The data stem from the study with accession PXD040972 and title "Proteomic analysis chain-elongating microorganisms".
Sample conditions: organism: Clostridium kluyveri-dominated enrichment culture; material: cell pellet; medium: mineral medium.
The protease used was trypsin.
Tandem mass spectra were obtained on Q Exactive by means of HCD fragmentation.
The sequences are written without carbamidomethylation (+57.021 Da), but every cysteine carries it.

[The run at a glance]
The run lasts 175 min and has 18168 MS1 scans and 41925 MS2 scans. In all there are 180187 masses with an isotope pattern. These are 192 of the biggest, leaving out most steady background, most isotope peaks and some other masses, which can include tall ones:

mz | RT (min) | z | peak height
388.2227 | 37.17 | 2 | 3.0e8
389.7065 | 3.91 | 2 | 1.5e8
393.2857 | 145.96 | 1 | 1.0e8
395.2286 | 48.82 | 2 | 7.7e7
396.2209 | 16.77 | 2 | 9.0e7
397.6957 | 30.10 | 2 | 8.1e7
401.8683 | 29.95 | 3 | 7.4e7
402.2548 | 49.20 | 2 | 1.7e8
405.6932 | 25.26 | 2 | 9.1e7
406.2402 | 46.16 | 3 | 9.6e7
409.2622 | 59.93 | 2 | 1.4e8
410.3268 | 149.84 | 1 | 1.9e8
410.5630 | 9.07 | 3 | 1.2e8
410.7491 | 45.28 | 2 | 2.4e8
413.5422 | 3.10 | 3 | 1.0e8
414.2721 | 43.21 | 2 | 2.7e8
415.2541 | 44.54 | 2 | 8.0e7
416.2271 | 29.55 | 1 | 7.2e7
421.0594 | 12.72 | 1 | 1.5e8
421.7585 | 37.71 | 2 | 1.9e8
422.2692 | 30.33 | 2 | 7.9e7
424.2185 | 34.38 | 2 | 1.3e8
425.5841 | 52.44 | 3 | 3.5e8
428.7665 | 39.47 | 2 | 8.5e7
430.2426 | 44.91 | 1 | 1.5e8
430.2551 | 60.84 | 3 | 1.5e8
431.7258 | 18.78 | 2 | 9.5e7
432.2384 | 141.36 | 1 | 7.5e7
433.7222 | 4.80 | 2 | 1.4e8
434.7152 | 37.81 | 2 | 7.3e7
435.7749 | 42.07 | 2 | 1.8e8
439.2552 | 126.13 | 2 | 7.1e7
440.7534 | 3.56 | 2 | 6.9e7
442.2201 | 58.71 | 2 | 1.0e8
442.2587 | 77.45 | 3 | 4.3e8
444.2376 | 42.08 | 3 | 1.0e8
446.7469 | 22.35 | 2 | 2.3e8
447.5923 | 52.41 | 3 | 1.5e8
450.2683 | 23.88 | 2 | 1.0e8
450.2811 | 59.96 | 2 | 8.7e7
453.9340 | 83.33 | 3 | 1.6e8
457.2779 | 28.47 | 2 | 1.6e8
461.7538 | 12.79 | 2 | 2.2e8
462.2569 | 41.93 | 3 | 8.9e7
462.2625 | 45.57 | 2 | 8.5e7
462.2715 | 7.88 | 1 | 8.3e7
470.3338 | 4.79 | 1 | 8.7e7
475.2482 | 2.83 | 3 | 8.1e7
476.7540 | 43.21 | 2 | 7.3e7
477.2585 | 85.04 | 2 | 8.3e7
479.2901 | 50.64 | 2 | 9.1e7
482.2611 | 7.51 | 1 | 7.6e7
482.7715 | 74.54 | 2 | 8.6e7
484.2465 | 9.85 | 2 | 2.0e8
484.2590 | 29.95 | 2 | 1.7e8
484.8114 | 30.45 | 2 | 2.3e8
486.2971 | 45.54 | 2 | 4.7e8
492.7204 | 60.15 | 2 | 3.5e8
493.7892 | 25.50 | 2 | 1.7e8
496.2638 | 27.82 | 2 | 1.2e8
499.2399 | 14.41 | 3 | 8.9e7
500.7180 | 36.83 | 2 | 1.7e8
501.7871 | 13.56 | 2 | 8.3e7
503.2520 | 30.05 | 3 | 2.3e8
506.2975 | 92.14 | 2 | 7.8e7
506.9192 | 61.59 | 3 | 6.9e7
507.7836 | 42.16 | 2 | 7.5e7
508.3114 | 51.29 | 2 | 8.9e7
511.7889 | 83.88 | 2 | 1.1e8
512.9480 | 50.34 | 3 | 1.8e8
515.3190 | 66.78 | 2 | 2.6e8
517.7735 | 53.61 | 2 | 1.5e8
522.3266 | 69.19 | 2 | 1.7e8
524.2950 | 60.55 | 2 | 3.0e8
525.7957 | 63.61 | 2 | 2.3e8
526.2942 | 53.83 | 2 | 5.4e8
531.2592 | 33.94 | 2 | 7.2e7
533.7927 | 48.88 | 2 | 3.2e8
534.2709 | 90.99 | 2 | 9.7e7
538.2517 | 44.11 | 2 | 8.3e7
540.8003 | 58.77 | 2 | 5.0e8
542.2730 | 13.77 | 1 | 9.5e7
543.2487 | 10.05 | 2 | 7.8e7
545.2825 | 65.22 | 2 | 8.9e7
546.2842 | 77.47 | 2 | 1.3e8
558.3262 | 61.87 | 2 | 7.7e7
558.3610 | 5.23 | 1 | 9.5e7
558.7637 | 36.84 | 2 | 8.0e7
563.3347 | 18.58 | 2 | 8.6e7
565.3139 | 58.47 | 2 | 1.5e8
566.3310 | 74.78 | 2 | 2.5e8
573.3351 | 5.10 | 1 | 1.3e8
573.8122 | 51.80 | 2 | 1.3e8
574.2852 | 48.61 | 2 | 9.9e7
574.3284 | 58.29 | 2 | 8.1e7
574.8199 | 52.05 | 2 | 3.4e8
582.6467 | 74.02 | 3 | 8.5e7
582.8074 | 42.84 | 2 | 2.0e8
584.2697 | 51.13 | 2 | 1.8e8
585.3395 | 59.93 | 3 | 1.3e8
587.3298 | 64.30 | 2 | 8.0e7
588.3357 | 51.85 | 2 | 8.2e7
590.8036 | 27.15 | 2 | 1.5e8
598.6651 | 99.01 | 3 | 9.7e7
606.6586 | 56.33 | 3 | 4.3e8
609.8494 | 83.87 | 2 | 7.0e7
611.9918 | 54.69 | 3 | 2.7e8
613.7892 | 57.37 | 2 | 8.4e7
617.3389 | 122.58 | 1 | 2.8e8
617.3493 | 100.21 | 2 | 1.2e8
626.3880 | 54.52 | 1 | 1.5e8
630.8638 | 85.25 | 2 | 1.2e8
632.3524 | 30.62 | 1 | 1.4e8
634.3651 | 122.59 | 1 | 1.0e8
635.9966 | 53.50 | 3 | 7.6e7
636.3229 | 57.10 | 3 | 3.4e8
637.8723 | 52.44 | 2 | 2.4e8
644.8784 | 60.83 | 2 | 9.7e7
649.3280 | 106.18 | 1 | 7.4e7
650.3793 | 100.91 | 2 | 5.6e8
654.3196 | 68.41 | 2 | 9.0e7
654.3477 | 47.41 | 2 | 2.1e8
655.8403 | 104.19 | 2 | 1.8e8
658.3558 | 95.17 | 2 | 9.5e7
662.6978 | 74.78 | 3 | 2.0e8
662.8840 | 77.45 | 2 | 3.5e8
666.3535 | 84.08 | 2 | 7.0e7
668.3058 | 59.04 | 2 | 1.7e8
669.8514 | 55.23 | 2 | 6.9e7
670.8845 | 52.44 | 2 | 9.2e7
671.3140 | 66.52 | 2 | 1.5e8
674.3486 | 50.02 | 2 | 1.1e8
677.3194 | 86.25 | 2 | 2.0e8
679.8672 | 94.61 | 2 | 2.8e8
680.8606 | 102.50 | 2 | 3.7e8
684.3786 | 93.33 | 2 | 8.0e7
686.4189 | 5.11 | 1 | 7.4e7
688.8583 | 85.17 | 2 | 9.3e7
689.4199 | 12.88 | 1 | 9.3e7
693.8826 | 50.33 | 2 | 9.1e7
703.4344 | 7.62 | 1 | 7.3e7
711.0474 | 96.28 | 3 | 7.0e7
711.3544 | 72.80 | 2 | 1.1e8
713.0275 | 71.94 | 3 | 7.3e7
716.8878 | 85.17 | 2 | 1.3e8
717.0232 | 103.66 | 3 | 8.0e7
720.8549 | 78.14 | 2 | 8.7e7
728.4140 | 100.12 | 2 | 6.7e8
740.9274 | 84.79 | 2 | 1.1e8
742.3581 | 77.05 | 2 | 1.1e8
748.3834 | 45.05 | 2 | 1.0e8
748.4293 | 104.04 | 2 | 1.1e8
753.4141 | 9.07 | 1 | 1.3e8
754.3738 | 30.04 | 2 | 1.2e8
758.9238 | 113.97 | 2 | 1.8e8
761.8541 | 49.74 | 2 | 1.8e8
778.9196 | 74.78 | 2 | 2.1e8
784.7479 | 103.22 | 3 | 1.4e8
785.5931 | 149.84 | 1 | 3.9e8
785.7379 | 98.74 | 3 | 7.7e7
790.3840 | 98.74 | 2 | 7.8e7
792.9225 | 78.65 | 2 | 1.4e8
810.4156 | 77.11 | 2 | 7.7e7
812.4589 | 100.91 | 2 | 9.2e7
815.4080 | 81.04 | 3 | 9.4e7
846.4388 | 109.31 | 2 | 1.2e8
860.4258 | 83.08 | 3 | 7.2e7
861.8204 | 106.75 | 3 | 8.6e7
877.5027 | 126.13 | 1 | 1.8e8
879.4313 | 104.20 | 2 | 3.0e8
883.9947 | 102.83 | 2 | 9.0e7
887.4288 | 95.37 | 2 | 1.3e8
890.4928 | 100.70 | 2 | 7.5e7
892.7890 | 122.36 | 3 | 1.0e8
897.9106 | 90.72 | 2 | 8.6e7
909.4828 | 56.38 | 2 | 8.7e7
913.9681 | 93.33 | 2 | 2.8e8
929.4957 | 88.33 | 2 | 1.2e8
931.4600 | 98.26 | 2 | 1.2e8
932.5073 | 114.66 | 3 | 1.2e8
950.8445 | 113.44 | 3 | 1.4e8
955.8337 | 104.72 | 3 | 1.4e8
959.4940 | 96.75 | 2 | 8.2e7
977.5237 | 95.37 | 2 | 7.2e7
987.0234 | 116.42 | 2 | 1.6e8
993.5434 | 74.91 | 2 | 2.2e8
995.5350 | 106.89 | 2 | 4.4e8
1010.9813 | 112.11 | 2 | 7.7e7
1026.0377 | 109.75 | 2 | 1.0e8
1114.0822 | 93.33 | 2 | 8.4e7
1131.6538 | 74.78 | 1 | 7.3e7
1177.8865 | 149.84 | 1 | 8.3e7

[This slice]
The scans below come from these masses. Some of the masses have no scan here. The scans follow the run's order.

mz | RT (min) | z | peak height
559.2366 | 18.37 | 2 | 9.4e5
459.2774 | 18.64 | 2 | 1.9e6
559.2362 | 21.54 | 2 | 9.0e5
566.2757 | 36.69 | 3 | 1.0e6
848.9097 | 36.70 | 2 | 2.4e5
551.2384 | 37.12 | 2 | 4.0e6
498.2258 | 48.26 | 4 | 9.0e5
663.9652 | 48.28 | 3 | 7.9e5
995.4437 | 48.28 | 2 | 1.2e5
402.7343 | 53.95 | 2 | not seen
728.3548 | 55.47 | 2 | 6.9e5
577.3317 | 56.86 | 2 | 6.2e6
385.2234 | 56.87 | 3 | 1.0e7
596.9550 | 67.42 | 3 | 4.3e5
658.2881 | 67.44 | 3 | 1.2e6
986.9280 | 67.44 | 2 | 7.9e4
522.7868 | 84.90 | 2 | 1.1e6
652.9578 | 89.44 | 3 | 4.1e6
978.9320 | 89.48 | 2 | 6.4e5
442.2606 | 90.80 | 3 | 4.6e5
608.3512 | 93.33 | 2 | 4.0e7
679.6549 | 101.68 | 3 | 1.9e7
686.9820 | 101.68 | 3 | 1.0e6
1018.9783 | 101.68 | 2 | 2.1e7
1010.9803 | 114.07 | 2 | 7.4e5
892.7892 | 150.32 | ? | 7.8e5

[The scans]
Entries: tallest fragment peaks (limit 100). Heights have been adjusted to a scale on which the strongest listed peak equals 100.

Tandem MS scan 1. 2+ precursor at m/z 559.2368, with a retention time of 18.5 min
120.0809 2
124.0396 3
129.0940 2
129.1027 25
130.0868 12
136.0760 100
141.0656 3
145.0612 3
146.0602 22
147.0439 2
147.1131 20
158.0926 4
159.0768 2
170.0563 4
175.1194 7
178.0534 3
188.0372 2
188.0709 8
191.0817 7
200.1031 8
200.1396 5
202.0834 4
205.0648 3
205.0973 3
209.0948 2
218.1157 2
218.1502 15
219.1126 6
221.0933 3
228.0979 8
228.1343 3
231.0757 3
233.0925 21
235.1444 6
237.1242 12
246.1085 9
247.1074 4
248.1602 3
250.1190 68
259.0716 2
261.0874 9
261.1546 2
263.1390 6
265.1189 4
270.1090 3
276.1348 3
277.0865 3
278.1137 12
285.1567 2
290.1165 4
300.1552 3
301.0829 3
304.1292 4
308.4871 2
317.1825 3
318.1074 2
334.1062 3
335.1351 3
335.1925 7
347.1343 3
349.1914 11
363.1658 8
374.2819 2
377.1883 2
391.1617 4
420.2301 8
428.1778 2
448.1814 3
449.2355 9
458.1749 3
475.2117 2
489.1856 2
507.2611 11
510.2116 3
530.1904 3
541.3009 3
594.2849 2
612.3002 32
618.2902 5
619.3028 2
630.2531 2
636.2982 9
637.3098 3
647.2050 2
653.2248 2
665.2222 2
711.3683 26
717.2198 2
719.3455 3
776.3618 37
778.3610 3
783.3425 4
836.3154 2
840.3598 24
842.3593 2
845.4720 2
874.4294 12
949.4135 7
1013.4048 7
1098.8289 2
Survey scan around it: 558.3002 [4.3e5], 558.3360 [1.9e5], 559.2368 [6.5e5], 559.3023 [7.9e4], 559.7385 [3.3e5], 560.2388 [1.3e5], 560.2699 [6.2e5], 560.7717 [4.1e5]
Proposed sequence: NYGM(+15.99)ESAMAK, 99%
Explained peaks: 147.11 (y(1)) | 218.15 (y(2)) | 349.19 (y(3)) | 420.23 (y(4)) | 507.26 (y(5)) | 636.30 (y(6)) | 783.34 (y(7)) | 840.36 (y(8)) | 278.11 (b(2)) | 335.14 (b(3)) | 129.10 (y(1)-H2O) | 130.09 (y(1)-NH3) | 200.14 (y(2)-H2O) | 618.29 (y(6)-H2O) | 719.35 (y(7)-CH4SO) | 776.36 (y(8)-CH4SO) | 261.09 (b(2)-NH3) | 318.11 (b(3)-NH3) | 250.12 (a(2)) | 141.07 (internal-SA-H2O) | 159.08 (internal-SA) | 205.06 (internal-GM(+15.99)) | 221.09 (internal-YG) | 277.09 (internal-M(+15.99)E) | 290.12 (internal-SAM) | 334.11 (internal-GM(+15.99)E) | 136.08 (imm Y)

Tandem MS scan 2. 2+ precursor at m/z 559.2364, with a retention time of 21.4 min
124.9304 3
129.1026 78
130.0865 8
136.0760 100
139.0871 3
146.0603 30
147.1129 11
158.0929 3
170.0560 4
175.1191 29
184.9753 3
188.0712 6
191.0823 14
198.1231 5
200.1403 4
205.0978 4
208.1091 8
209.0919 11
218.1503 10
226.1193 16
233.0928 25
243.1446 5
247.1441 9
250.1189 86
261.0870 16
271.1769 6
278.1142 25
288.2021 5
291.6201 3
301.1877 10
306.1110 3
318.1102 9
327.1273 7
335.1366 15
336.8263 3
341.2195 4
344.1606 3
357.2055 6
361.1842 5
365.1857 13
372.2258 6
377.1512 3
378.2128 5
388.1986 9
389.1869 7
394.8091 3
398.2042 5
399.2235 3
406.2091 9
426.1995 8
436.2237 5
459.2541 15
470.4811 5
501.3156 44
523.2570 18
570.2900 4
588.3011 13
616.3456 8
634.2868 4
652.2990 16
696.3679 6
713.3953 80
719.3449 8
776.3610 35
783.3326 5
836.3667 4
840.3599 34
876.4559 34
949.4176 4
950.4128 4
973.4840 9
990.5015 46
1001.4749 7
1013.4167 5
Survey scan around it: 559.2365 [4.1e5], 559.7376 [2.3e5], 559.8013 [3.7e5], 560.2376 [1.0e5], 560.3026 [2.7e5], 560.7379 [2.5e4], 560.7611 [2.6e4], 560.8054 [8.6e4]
The same precursor as scan 1, but 3 min later. A modification may sit on another residue here, which would move the fragments between the two sites. The peaks in common include that scan's b(2), b(3), y(1), y(2), y(7) and y(8).
Proposed sequence: NYGMESAM(+15.99)AK, 99%
Explained peaks: 147.11 (y(1)) | 218.15 (y(2)) | 365.19 (y(3)) | 436.22 (y(4)) | 523.26 (y(5)) | 652.30 (y(6)) | 783.33 (y(7)) | 840.36 (y(8)) | 278.11 (b(2)) | 335.14 (b(3)) | 129.10 (y(1)-H2O) | 130.09 (y(1)-NH3) | 200.14 (y(2)-H2O) | 301.19 (y(3)-CH4SO) | 372.23 (y(4)-CH4SO) | 459.25 (y(5)-CH4SO) | 588.30 (y(6)-CH4SO) | 634.29 (y(6)-H2O) | 719.34 (y(7)-CH4SO) | 776.36 (y(8)-CH4SO) | 261.09 (b(2)-NH3) | 318.11 (b(3)-NH3) | 250.12 (a(2)) | 306.11 (internal-SAM(+15.99)) | 377.15 (internal-SAM(+15.99)A) | 136.08 (imm Y)

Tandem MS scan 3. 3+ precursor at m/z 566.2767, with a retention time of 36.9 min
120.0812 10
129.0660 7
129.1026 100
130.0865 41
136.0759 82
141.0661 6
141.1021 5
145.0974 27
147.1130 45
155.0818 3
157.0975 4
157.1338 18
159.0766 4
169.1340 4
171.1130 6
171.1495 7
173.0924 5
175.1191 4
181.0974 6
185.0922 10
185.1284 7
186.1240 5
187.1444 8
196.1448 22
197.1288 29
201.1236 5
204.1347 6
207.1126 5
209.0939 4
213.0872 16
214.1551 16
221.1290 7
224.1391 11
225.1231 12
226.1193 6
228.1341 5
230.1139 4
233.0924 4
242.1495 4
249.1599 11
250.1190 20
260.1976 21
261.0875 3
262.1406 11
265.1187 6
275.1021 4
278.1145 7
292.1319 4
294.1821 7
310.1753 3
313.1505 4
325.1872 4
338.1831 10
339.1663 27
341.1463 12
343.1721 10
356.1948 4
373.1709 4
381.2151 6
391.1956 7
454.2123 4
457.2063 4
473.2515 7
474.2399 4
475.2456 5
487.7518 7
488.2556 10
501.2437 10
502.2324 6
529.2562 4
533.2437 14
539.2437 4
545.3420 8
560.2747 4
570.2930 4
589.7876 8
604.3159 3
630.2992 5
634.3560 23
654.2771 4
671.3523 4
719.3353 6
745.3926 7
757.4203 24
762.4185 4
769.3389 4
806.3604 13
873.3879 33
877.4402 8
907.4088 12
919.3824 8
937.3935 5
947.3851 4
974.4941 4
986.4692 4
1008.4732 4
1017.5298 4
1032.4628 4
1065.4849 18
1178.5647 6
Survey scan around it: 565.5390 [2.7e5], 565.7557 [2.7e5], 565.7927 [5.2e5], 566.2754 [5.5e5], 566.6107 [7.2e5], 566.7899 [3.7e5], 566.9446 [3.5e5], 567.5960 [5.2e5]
Proposed sequence: QLNYLGTTSGRDEDK, 99%
Explained peaks: 147.11 (y(1)) | 262.14 (y(2)) | 719.34 (y(6)) | 806.36 (y(7)) | 907.41 (y(8)) | 454.21 (y(8)^2+) | 1008.47 (y(9)) | 1065.48 (y(10)) | 533.24 (y(10)^2+) | 1178.56 (y(11)) | 589.79 (y(11)^2+) | 242.15 (b(2)) | 356.19 (b(3)) | 129.10 (y(1)-H2O) | 130.09 (y(1)-NH3) | 373.17 (y(3)-H2O) | 224.14 (b(2)-H2O) | 225.12 (b(2)-NH3) | 338.18 (b(3)-H2O) | 339.17 (b(3)-NH3) | 501.24 (b(4)-H2O) | 502.23 (b(4)-NH3) | 671.35 (b(6)-H2O) | 214.16 (a(2)) | 560.27 (precursor-H2O^3+) | 391.20 (internal-LNY) | 136.08 (imm Y)

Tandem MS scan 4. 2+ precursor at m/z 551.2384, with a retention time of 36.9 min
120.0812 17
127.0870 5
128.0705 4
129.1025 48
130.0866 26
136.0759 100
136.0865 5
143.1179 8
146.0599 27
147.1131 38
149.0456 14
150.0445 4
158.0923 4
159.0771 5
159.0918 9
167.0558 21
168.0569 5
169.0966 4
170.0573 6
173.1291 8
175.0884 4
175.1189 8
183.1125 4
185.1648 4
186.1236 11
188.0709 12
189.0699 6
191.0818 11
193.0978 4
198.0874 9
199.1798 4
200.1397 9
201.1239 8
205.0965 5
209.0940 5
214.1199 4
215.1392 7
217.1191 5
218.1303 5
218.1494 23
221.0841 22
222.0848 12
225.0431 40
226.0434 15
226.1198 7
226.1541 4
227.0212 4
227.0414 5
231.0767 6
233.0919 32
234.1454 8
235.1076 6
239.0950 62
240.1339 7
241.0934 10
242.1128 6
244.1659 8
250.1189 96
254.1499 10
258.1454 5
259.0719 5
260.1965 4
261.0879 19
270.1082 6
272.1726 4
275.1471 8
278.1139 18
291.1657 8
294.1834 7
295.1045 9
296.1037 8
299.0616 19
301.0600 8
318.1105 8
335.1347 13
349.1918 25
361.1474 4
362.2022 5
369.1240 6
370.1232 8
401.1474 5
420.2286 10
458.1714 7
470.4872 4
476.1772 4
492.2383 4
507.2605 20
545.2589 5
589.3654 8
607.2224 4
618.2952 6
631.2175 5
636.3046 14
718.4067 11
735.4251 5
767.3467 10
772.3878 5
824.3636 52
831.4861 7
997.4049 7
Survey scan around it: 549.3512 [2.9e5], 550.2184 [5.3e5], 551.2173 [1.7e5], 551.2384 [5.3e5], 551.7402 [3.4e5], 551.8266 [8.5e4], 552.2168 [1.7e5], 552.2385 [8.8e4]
Compared with scan 2, the neutral mass is about 16.00 Da lighter. Shared peaks include scan 2's b(2), b(3), y(1) and y(2). Moved by the same mass: scan 2's y(3) to 349.19, y(4) to 420.23, y(5) to 507.26, y(6) to 636.30, y(7) to 767.35.
Proposed sequence: NYGMESAMAK, 99%
Explained peaks: 147.11 (y(1)) | 218.15 (y(2)) | 349.19 (y(3)) | 420.23 (y(4)) | 507.26 (y(5)) | 636.30 (y(6)) | 767.35 (y(7)) | 824.36 (y(8)) | 278.11 (b(2)) | 335.13 (b(3)) | 129.10 (y(1)-H2O) | 130.09 (y(1)-NH3) | 200.14 (y(2)-H2O) | 201.12 (y(2)-NH3) | 618.30 (y(6)-H2O) | 261.09 (b(2)-NH3) | 318.11 (b(3)-NH3) | 250.12 (a(2)) | 136.08 (imm Y)

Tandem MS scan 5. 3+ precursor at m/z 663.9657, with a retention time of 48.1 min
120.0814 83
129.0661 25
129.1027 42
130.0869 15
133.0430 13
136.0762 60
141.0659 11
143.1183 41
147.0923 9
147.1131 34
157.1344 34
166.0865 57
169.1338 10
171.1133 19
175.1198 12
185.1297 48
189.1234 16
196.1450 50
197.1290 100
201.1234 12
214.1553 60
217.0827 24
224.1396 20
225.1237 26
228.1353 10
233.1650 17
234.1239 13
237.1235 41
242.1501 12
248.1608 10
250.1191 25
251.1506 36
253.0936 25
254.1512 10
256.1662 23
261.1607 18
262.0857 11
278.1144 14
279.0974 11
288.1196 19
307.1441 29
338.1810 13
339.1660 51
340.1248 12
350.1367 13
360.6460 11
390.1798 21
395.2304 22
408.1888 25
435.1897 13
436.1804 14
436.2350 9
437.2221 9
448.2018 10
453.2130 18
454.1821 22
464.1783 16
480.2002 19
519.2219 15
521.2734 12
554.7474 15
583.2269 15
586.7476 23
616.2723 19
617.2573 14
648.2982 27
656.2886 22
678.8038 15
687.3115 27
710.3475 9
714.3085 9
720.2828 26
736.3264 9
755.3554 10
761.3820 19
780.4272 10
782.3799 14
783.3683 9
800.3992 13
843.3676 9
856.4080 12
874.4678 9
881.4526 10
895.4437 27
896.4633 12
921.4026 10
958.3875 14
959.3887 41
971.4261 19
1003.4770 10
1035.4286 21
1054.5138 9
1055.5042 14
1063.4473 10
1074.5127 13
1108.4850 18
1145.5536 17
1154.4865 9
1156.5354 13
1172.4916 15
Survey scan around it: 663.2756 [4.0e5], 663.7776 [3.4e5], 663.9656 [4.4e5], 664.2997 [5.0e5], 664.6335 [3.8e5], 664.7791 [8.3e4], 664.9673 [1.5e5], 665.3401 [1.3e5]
Proposed sequence: QLNYDAIHDTVHEM(+15.99)CK, 99%
Explained peaks: 147.11 (y(1)) | 307.14 (y(2)) | 454.18 (y(3)) | 583.23 (y(4)) | 720.28 (y(5)) | 360.65 (y(5)^2+) | 1035.43 (y(8)) | 1172.49 (y(9)) | 586.75 (y(9)^2+) | 678.80 (y(11)^2+) | 736.33 (y(12)^2+) | 242.15 (b(2)) | 129.10 (y(1)-H2O) | 130.09 (y(1)-NH3) | 390.18 (y(3)-CH4SO) | 519.22 (y(4)-CH4SO) | 656.29 (y(5)-CH4SO) | 755.36 (y(6)-CH4SO) | 856.41 (y(7)-CH4SO) | 971.43 (y(8)-CH4SO) | 1108.49 (y(9)-CH4SO) | 1154.49 (y(9)-H2O) | 554.75 (y(9)-CH4SO^2+) | 224.14 (b(2)-H2O) | 225.12 (b(2)-NH3) | 338.18 (b(3)-H2O) | 339.17 (b(3)-NH3) | 616.27 (b(5)-H2O) | 617.26 (b(5)-NH3) | 687.31 (b(6)-H2O) | 800.40 (b(7)-H2O) | 214.16 (a(2)) | 350.14 (internal-YDA) | 453.21 (internal-HDTV) | 464.18 (internal-NYDA) | 133.04 (imm C(cam)) | 136.08 (imm Y)

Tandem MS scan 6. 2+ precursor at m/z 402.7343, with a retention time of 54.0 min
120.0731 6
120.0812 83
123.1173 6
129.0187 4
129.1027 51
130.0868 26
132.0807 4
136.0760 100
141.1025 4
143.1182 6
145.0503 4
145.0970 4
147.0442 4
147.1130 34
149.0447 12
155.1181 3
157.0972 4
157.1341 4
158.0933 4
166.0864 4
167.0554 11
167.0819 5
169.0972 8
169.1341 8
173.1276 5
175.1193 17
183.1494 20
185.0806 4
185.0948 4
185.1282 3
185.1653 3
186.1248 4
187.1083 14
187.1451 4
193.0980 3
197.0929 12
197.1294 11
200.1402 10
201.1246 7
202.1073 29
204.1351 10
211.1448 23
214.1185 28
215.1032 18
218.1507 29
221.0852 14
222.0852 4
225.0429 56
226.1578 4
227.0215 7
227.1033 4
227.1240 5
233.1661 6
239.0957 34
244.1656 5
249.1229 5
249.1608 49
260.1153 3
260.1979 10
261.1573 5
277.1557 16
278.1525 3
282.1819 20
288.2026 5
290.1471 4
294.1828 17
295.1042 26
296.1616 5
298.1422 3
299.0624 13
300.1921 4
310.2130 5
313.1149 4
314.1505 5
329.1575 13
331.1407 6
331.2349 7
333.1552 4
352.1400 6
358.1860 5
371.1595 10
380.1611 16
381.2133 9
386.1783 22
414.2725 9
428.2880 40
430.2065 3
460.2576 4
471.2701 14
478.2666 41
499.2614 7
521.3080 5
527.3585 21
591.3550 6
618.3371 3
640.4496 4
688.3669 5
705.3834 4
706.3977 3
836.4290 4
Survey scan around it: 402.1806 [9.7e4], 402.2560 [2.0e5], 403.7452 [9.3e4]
Proposed sequence: VNIPSFK, 99%
Explained peaks: 147.11 (y(1)) | 294.18 (y(2)) | 381.21 (y(3)) | 478.27 (y(4)) | 591.36 (y(5)) | 214.12 (b(2)) | 129.10 (y(1)-H2O) | 130.09 (y(1)-NH3) | 277.16 (y(2)-NH3) | 460.26 (y(4)-H2O) | 688.37 (y(6)-NH3) | 197.09 (b(2)-NH3) | 186.12 (a(2)) | 120.08 (imm F)

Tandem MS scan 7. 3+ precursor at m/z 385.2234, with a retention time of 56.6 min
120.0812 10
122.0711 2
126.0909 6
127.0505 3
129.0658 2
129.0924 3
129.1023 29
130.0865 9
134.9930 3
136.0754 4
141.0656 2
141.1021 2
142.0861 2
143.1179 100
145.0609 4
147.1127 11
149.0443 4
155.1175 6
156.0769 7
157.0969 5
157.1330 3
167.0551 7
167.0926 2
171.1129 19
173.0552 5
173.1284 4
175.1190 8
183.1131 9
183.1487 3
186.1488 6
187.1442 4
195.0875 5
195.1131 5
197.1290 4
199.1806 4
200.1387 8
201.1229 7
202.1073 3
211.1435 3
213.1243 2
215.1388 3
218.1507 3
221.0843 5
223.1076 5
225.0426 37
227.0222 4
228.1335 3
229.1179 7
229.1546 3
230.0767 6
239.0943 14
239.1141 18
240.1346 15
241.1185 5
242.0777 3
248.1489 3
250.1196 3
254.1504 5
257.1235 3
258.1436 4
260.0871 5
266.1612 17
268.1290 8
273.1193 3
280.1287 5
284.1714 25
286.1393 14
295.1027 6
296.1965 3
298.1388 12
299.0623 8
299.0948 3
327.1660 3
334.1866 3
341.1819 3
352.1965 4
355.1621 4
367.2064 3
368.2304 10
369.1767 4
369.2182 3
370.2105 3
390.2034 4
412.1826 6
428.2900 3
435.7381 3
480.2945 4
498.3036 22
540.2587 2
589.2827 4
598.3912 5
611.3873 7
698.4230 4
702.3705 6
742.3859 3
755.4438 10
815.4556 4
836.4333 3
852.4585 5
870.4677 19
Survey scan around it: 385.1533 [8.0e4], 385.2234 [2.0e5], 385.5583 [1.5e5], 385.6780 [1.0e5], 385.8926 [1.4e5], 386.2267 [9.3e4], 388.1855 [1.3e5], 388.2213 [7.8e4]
Proposed sequence: IGIDGSILTHK, 99%
Explained peaks: 147.11 (y(1)) | 284.17 (y(2)) | 498.30 (y(4)) | 611.39 (y(5)) | 698.42 (y(6)) | 755.44 (y(7)) | 870.47 (y(8)) | 435.74 (y(8)^2+) | 171.11 (b(2)) | 129.10 (y(1)-H2O) | 130.09 (y(1)-NH3) | 266.16 (y(2)-H2O) | 367.21 (y(3)-H2O) | 480.29 (y(4)-H2O) | 369.22 (y(7)-H2O^2+) | 852.46 (y(8)-H2O) | 143.12 (a(2)) | 240.13 (internal-GSI-H2O) | 242.08 (internal-DGS-H2O) | 258.14 (internal-GSI) | 260.09 (internal-DGS) | 286.14 (internal-GID) | 334.19 (internal-LTH-H2O) | 352.20 (internal-LTH)

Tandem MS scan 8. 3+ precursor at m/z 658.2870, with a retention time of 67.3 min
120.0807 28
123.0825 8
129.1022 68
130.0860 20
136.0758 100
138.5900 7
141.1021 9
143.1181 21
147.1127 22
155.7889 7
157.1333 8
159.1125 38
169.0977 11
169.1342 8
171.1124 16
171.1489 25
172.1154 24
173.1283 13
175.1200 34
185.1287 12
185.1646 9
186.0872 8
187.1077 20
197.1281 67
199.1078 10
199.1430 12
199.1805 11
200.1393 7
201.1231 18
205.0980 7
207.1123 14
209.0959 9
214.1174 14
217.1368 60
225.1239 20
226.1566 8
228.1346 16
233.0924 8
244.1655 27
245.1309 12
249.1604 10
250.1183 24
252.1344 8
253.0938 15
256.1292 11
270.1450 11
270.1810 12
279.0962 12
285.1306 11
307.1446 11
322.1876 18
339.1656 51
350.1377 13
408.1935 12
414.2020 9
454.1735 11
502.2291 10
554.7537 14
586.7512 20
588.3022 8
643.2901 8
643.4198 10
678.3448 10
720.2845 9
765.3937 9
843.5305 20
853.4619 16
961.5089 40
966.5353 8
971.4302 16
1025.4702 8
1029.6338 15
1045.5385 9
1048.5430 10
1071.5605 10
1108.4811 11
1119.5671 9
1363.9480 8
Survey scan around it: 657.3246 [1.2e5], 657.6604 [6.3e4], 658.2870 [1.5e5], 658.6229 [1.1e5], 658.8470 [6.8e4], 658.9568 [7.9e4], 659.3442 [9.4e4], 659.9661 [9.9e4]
Relative to scan 5, this peptide measures about 17.04 Da lighter. Shared peaks include scan 5's y(1), y(2), y(3), y(5) and y(9)^2+.
Proposed sequence: (-17.03)-QLNYDAIHDTVHEM(+15.99)CK, 99%
Explained peaks: 147.11 (y(1)) | 307.14 (y(2)) | 454.17 (y(3)) | 720.28 (y(5)) | 586.75 (y(9)^2+) | 643.29 (y(10)^2+) | 225.12 (b(2)) | 339.17 (b(3)) | 502.23 (b(4)) | 129.10 (y(1)-H2O) | 130.09 (y(1)-NH3) | 971.43 (y(8)-CH4SO) | 1108.48 (y(9)-CH4SO) | 207.11 (b(2)-H2O) | 197.13 (a(2)) | 322.19 (internal-AIH) | 350.14 (internal-YDA) | 136.08 (imm Y)

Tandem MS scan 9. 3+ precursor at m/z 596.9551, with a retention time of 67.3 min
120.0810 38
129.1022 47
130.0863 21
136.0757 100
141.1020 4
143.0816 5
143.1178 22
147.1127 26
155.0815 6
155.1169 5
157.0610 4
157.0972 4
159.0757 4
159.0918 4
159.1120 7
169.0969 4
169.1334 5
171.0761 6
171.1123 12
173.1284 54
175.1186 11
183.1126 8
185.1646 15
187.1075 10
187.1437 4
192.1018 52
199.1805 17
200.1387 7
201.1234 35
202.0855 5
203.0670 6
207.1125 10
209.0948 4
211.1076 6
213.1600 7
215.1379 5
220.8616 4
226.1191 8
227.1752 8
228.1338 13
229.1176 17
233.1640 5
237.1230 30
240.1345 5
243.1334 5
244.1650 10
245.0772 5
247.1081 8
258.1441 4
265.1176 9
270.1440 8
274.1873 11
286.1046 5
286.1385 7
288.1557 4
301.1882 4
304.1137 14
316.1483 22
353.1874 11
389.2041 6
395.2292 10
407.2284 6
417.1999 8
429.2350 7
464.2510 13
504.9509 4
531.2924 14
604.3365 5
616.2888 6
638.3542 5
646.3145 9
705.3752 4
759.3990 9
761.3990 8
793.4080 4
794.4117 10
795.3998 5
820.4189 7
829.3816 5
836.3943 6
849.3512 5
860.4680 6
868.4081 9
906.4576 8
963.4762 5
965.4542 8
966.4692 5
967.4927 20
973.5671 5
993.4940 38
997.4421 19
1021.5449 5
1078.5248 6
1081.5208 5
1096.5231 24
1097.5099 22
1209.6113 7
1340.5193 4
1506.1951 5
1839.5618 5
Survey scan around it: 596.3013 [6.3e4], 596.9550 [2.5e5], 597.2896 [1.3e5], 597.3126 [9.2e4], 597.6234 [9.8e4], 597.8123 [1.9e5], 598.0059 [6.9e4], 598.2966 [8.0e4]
Proposed sequence: YTSDIIVEDDDKFTK, 99%
Explained peaks: 147.11 (y(1)) | 395.23 (y(3)) | 638.35 (y(5)) | 868.41 (y(7)) | 997.44 (y(8)) | 1096.52 (y(9)) | 1209.61 (y(10)) | 265.12 (b(2)) | 129.10 (y(1)-H2O) | 130.09 (y(1)-NH3) | 1078.52 (y(9)-H2O) | 247.11 (b(2)-H2O) | 237.12 (a(2)) | 286.10 (internal-TSD-H2O) | 304.11 (internal-TSD) | 316.15 (internal-SDI) | 417.20 (internal-TSDI) | 429.24 (internal-SDII) | 120.08 (imm F) | 136.08 (imm Y)
Likely interfering peptide: TVSFIDAGEVR/2 at m/z 597.31, with 175.12 (y(1)) | 201.12 (b(2)) | 274.19 (y(2)) | 288.16 (b(3)) | 531.29 (y(5)) | 646.31 (y(6)) | 759.40 (y(7))

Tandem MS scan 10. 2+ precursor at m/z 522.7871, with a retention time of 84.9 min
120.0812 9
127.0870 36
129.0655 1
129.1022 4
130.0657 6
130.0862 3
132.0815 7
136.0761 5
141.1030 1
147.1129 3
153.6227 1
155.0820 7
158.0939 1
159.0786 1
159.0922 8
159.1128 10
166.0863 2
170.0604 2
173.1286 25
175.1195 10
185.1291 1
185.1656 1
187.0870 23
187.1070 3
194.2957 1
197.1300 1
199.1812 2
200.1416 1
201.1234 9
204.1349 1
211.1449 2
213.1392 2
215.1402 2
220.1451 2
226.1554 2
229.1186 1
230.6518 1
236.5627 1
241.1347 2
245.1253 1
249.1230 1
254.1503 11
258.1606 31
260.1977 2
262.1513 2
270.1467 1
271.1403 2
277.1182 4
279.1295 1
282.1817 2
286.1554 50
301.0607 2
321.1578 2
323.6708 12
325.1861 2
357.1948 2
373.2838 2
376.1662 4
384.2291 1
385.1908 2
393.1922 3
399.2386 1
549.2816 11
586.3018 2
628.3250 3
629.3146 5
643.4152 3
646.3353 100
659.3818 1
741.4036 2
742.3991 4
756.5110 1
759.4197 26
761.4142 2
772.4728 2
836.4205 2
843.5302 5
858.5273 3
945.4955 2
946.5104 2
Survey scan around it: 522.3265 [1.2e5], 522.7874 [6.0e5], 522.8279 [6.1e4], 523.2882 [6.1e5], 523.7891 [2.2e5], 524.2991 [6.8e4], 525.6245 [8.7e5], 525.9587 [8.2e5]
Proposed sequence: VWLPGVMSR, 99%
Explained peaks: 175.12 (y(1)) | 262.15 (y(2)) | 393.19 (y(3)) | 549.28 (y(5)) | 646.34 (y(6)) | 323.67 (y(6)^2+) | 759.42 (y(7)) | 945.50 (y(8)) | 286.16 (b(2)) | 399.24 (b(3)) | 158.09 (y(1)-NH3) | 245.13 (y(2)-NH3) | 376.17 (y(3)-NH3) | 628.33 (y(6)-H2O) | 629.31 (y(6)-NH3) | 741.40 (y(7)-H2O) | 742.40 (y(7)-NH3) | 258.16 (a(2)) | 127.09 (internal-PG-CO) | 155.08 (internal-PG) | 211.14 (internal-LP) | 254.15 (internal-PGV) | 385.19 (internal-PGVM) | 159.09 (imm W)

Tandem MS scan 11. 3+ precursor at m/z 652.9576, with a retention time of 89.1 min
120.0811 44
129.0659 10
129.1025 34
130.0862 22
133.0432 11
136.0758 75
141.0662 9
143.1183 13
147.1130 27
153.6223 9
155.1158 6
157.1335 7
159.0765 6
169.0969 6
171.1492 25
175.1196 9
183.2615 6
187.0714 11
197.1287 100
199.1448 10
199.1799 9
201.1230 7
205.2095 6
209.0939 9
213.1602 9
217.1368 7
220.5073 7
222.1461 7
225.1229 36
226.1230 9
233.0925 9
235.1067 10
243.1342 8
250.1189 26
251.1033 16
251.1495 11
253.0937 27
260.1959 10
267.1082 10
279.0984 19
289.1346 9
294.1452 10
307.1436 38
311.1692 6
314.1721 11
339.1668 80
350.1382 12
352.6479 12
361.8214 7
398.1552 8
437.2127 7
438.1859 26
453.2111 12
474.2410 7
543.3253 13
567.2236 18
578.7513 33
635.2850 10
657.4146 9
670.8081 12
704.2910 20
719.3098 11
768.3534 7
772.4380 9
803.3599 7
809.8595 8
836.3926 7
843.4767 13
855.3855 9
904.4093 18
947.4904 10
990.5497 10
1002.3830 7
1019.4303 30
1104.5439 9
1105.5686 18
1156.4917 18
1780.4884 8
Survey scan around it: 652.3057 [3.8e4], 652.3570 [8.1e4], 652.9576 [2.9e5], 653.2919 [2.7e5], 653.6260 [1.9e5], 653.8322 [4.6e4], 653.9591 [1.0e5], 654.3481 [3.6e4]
Against scan 8, the neutral mass is about 15.99 Da lighter. Recurring here: scan 8's b(2), b(3), y(1) and y(2). Moved by the same mass, divided by the ion's charge: that scan's y(3) to 438.19, y(5) to 704.29, y(9)^2+ to 578.75, y(10)^2+ to 635.29.
Proposed sequence: (-17.03)-QLNYDAIHDTVHEMCK, 99%
Explained peaks: 147.11 (y(1)) | 307.14 (y(2)) | 438.19 (y(3)) | 567.22 (y(4)) | 704.29 (y(5)) | 352.65 (y(5)^2+) | 803.36 (y(6)) | 904.41 (y(7)) | 1019.43 (y(8)) | 1156.49 (y(9)) | 578.75 (y(9)^2+) | 635.29 (y(10)^2+) | 670.81 (y(11)^2+) | 809.86 (y(13)^2+) | 225.12 (b(2)) | 339.17 (b(3)) | 129.10 (y(1)-H2O) | 130.09 (y(1)-NH3) | 289.13 (y(2)-H2O) | 719.31 (y(12)-H2O^2+) | 197.13 (a(2)) | 311.17 (a(3)) | 159.08 (internal-DA-CO) | 187.07 (internal-DA) | 201.12 (internal-TV) | 251.10 (internal-YD-CO) | 251.15 (internal-IH) | 253.09 (internal-HD) | 267.11 (internal-HE) | 279.10 (internal-YD) | 350.14 (internal-YDA) | 437.21 (internal-DAIH) | 453.21 (internal-HDTV) | 133.04 (imm C(cam)) | 136.08 (imm Y)

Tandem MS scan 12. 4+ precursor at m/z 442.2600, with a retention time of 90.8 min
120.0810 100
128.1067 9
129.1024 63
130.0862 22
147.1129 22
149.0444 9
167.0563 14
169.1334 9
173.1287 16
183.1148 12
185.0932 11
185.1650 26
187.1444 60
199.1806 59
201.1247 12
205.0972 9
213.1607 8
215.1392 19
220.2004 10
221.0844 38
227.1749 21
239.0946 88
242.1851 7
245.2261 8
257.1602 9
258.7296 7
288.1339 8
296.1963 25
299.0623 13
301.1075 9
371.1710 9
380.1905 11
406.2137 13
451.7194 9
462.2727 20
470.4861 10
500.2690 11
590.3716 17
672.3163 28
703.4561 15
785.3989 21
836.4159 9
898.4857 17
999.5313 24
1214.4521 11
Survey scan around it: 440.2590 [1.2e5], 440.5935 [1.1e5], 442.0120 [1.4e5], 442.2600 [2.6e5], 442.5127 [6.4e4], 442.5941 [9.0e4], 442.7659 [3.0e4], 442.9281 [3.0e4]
Proposed sequence: FGTTIETLAKLKPAFK selected as M+1, 90%
Explained peaks: 147.11 (y(1)) | 183.11 (y(3)^2+) | 462.27 (y(4)) | 590.37 (y(5)) | 703.46 (y(6)) | 205.10 (b(2)) | 129.10 (y(1)-H2O) | 130.09 (y(1)-NH3) | 288.13 (b(3)-H2O) | 120.08 (imm F)

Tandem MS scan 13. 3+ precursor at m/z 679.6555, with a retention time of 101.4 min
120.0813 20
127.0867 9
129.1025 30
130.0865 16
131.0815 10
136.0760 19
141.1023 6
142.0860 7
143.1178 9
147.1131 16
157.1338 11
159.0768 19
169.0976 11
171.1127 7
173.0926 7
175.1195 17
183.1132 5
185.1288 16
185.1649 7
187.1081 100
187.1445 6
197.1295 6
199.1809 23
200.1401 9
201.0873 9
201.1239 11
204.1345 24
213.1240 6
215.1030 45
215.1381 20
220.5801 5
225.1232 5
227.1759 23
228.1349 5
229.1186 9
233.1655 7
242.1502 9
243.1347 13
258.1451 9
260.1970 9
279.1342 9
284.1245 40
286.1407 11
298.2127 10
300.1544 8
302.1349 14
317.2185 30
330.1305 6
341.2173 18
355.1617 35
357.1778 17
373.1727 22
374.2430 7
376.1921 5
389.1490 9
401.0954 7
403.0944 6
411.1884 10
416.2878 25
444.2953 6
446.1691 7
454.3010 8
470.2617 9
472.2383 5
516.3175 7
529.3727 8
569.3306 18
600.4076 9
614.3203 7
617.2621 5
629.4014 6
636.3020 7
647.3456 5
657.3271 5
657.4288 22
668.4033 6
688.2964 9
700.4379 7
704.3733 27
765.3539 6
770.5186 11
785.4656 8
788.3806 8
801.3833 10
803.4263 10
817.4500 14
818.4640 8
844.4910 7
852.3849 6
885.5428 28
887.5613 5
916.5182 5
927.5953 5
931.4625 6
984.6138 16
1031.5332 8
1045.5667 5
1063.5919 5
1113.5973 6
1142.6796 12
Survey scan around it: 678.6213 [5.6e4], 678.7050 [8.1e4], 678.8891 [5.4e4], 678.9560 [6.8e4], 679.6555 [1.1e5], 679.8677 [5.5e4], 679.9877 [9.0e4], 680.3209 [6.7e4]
Proposed sequence: LADCDLIIEAASEDM(+15.99)NIK, 90%
Explained peaks: 147.11 (y(1)) | 260.20 (y(2)) | 374.24 (y(3)) | 636.30 (y(5)) | 765.35 (y(6)) | 852.38 (y(7)) | 185.13 (b(2)) | 300.15 (b(3)) | 688.30 (b(6)) | 801.38 (b(7)) | 129.10 (y(1)-H2O) | 130.09 (y(1)-NH3) | 788.38 (y(7)-CH4SO) | 157.13 (a(2))

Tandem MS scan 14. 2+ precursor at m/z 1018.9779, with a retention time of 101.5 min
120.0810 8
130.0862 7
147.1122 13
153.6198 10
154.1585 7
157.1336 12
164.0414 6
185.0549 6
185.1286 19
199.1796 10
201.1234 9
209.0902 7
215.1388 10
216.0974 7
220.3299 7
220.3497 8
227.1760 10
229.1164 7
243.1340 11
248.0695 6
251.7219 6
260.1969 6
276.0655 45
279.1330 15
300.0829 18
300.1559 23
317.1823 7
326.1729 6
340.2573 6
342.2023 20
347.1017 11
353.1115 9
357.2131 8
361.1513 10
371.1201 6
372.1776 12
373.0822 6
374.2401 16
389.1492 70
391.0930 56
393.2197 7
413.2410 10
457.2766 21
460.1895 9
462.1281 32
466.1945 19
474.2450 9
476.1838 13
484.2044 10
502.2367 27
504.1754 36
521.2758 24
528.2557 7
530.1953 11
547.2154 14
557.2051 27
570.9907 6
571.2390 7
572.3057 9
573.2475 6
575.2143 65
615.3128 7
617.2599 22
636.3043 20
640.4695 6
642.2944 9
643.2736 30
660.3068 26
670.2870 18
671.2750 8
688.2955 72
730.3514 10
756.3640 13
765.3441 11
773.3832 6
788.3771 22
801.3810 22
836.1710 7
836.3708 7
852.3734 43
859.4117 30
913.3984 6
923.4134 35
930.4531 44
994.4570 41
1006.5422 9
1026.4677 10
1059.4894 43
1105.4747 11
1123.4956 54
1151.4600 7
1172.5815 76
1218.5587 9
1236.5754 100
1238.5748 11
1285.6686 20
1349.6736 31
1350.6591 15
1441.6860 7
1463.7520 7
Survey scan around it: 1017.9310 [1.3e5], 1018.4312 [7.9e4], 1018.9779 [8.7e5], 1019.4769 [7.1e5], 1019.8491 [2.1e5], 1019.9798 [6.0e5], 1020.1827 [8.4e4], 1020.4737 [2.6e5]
The same neutral mass as scan 13, in a different charge state and at about the same time. The peaks in common include scan 13's b(6), b(7), y(1), y(2), y(3), y(5), y(6) and y(7).
Proposed sequence: LADCDLIIEAASEDM(+15.99)NIK, 99%
Explained peaks: 147.11 (y(1)) | 260.20 (y(2)) | 374.24 (y(3)) | 521.28 (y(4)) | 636.30 (y(5)) | 765.34 (y(6)) | 852.37 (y(7)) | 923.41 (y(8)) | 994.46 (y(9)) | 1123.50 (y(10)) | 1236.58 (y(11)) | 1349.67 (y(12)) | 185.13 (b(2)) | 300.16 (b(3)) | 460.19 (b(4)) | 575.21 (b(5)) | 688.30 (b(6)) | 801.38 (b(7)) | 130.09 (y(1)-NH3) | 357.21 (y(3)-NH3) | 457.28 (y(4)-CH4SO) | 572.31 (y(5)-CH4SO) | 788.38 (y(7)-CH4SO) | 859.41 (y(8)-CH4SO) | 930.45 (y(9)-CH4SO) | 1059.49 (y(10)-CH4SO) | 1105.47 (y(10)-H2O) | 1172.58 (y(11)-CH4SO) | 1218.56 (y(11)-H2O) | 1285.67 (y(12)-CH4SO) | 557.21 (b(5)-H2O) | 670.29 (b(6)-H2O) | 157.13 (a(2)) | 547.22 (a(5)) | 660.31 (a(6)) | 773.38 (a(7)) | 340.26 (internal-LII) | 342.20 (internal-DLI) | 347.10 (internal-ADC) | 389.15 (internal-CDL) | 391.09 (internal-DCD) | 462.13 (internal-ADCD) | 502.24 (internal-CDLI) | 504.18 (internal-DCDL)

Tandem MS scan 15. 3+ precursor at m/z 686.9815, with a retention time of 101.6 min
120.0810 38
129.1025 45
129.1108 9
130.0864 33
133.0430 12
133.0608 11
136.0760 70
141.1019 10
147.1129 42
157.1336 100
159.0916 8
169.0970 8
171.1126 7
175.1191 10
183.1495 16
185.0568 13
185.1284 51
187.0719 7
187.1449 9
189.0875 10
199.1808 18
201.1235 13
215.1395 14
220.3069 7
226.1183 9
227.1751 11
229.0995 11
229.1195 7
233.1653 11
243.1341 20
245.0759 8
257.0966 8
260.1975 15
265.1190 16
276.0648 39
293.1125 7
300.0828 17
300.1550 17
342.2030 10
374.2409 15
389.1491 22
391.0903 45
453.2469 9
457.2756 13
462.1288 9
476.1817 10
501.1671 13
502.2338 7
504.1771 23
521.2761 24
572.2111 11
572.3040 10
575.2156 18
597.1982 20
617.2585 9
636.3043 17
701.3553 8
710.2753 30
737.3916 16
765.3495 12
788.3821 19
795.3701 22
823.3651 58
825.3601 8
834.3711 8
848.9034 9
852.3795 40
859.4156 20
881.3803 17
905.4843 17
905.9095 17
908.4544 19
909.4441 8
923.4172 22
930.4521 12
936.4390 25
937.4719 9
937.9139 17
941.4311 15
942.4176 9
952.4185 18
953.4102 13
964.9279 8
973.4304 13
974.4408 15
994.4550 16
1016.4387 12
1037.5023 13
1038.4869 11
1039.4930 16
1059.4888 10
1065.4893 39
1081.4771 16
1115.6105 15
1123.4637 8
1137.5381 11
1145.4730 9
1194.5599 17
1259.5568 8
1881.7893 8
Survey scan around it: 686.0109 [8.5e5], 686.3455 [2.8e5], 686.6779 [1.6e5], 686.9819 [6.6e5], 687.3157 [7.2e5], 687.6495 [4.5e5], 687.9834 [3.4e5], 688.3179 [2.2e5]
Compared with scan 13, the neutral mass is about 21.98 Da heavier. The peaks in common include that scan's b(2), b(3), y(1), y(2), y(3), y(5), y(6) and y(7). Shifted by that mass: scan 13's b(6) to 710.28, b(7) to 823.37.
Proposed sequence: LADCDLIIEAASEDM(+15.99)NIK with a sodium ion in place of a proton (+21.982 Da) (unlocalised), 90%
Explained peaks: 147.11 (y(1)) | 260.20 (y(2)) | 374.24 (y(3)) | 521.28 (y(4)) | 636.30 (y(5)) | 765.35 (y(6)) | 852.38 (y(7)) | 923.42 (y(8)) | 994.46 (y(9)) | 937.91 (y(16)^2+) | 973.43 (y(17)^2+) | 185.13 (b(2)) | 300.16 (b(3)) | 597.20 (b(5)) | 710.28 (b(6)) | 823.37 (b(7)) | 936.44 (b(8)) | 1065.49 (b(9)) | 129.10 (y(1)-H2O) | 130.09 (y(1)-NH3) | 457.28 (y(4)-CH4SO) | 572.30 (y(5)-CH4SO) | 788.38 (y(7)-CH4SO) | 834.37 (y(7)-H2O) | 859.42 (y(8)-CH4SO) | 930.45 (y(9)-CH4SO) | 905.91 (y(16)-CH4SO^2+) | 941.43 (y(17)-CH4SO^2+) | 964.93 (y(17)-NH3^2+) | 157.13 (a(2)) | 795.37 (a(7)) | 908.45 (a(8)) | 1037.50 (a(9)) | 133.04 (imm C(cam))

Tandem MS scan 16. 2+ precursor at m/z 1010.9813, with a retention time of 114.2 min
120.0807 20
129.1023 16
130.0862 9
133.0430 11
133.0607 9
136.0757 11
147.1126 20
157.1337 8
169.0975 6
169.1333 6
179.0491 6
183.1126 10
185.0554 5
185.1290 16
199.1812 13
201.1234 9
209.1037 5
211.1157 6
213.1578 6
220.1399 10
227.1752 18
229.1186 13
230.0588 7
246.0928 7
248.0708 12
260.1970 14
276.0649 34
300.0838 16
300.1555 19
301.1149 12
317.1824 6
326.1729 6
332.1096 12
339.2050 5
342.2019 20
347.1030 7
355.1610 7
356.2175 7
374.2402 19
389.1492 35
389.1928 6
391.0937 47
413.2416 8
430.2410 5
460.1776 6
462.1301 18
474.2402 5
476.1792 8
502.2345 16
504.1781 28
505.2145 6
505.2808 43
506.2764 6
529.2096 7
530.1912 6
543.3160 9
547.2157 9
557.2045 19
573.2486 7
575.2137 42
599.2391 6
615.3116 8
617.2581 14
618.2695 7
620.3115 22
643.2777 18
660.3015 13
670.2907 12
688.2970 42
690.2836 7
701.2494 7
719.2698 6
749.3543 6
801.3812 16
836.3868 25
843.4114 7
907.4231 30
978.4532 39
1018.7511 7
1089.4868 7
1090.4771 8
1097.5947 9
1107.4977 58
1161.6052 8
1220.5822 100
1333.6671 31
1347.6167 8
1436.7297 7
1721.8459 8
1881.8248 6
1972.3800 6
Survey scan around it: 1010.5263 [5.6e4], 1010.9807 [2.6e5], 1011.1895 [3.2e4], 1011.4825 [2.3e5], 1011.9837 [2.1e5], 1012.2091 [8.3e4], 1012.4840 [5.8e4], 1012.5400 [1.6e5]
Relative to scan 14, this peptide measures about 15.99 Da lighter. Shared peaks include scan 14's b(2), b(3), b(5), b(6), b(7), y(1), y(2) and y(3). Shifted by that mass: that scan's y(4) to 505.28, y(5) to 620.31, y(6) to 749.35, y(7) to 836.39, y(8) to 907.42.
Proposed sequence: LADCDLIIEAASEDMNIK, 99%
Explained peaks: 147.11 (y(1)) | 260.20 (y(2)) | 374.24 (y(3)) | 505.28 (y(4)) | 620.31 (y(5)) | 749.35 (y(6)) | 836.39 (y(7)) | 907.42 (y(8)) | 978.45 (y(9)) | 1107.50 (y(10)) | 1220.58 (y(11)) | 1333.67 (y(12)) | 185.13 (b(2)) | 300.16 (b(3)) | 575.21 (b(5)) | 688.30 (b(6)) | 801.38 (b(7)) | 129.10 (y(1)-H2O) | 130.09 (y(1)-NH3) | 1089.49 (y(10)-H2O) | 1090.48 (y(10)-NH3) | 557.20 (b(5)-H2O) | 670.29 (b(6)-H2O) | 157.13 (a(2)) | 547.22 (a(5)) | 660.30 (a(6)) | 199.18 (internal-LI-CO) | 201.12 (internal-DL-CO) | 227.18 (internal-LI) | 229.12 (internal-DL) | 246.09 (internal-MN) | 248.07 (internal-DC-CO) | 276.06 (internal-DC) | 332.11 (internal-SED) | 342.20 (internal-DLI) | 347.10 (internal-ADC) | 356.22 (internal-IIE) | 389.15 (internal-CDL) | 391.09 (internal-DCD) | 462.13 (internal-ADCD) | 502.23 (internal-CDLI) | 504.18 (internal-DCDL) | 133.04 (imm C(cam))

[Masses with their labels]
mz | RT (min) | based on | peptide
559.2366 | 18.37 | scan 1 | NYGM(+15.99)ESAMAK
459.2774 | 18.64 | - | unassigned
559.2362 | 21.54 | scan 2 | NYGMESAM(+15.99)AK
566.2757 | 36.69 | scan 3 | QLNYLGTTSGRDEDK
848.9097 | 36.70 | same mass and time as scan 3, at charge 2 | QLNYLGTTSGRDEDK
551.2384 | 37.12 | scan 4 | NYGMESAMAK
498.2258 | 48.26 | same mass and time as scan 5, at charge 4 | QLNYDAIHDTVHEM(+15.99)CK
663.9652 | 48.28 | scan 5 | QLNYDAIHDTVHEM(+15.99)CK
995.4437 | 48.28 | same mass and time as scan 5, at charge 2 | QLNYDAIHDTVHEM(+15.99)CK
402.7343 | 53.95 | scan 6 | VNIPSFK
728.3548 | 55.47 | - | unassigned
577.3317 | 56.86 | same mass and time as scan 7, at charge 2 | IGIDGSILTHK
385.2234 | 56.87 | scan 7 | IGIDGSILTHK
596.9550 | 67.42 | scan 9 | YTSDIIVEDDDKFTK
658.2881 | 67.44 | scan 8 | (-17.03)-QLNYDAIHDTVHEM(+15.99)CK
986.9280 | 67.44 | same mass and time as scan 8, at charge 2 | (-17.03)-QLNYDAIHDTVHEM(+15.99)CK
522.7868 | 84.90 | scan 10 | VWLPGVMSR
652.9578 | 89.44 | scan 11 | (-17.03)-QLNYDAIHDTVHEMCK
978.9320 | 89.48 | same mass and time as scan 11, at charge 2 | (-17.03)-QLNYDAIHDTVHEMCK
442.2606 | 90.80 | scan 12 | FGTTIETLAKLKPAFK selected as M+1
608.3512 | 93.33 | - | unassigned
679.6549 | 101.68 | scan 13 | LADCDLIIEAASEDM(+15.99)NIK
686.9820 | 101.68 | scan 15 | LADCDLIIEAASEDM(+15.99)NIK, carrying a sodium ion in place of a proton (+21.982 Da) at an undetermined site
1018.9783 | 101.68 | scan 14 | LADCDLIIEAASEDM(+15.99)NIK
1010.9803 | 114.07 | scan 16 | LADCDLIIEAASEDMNIK
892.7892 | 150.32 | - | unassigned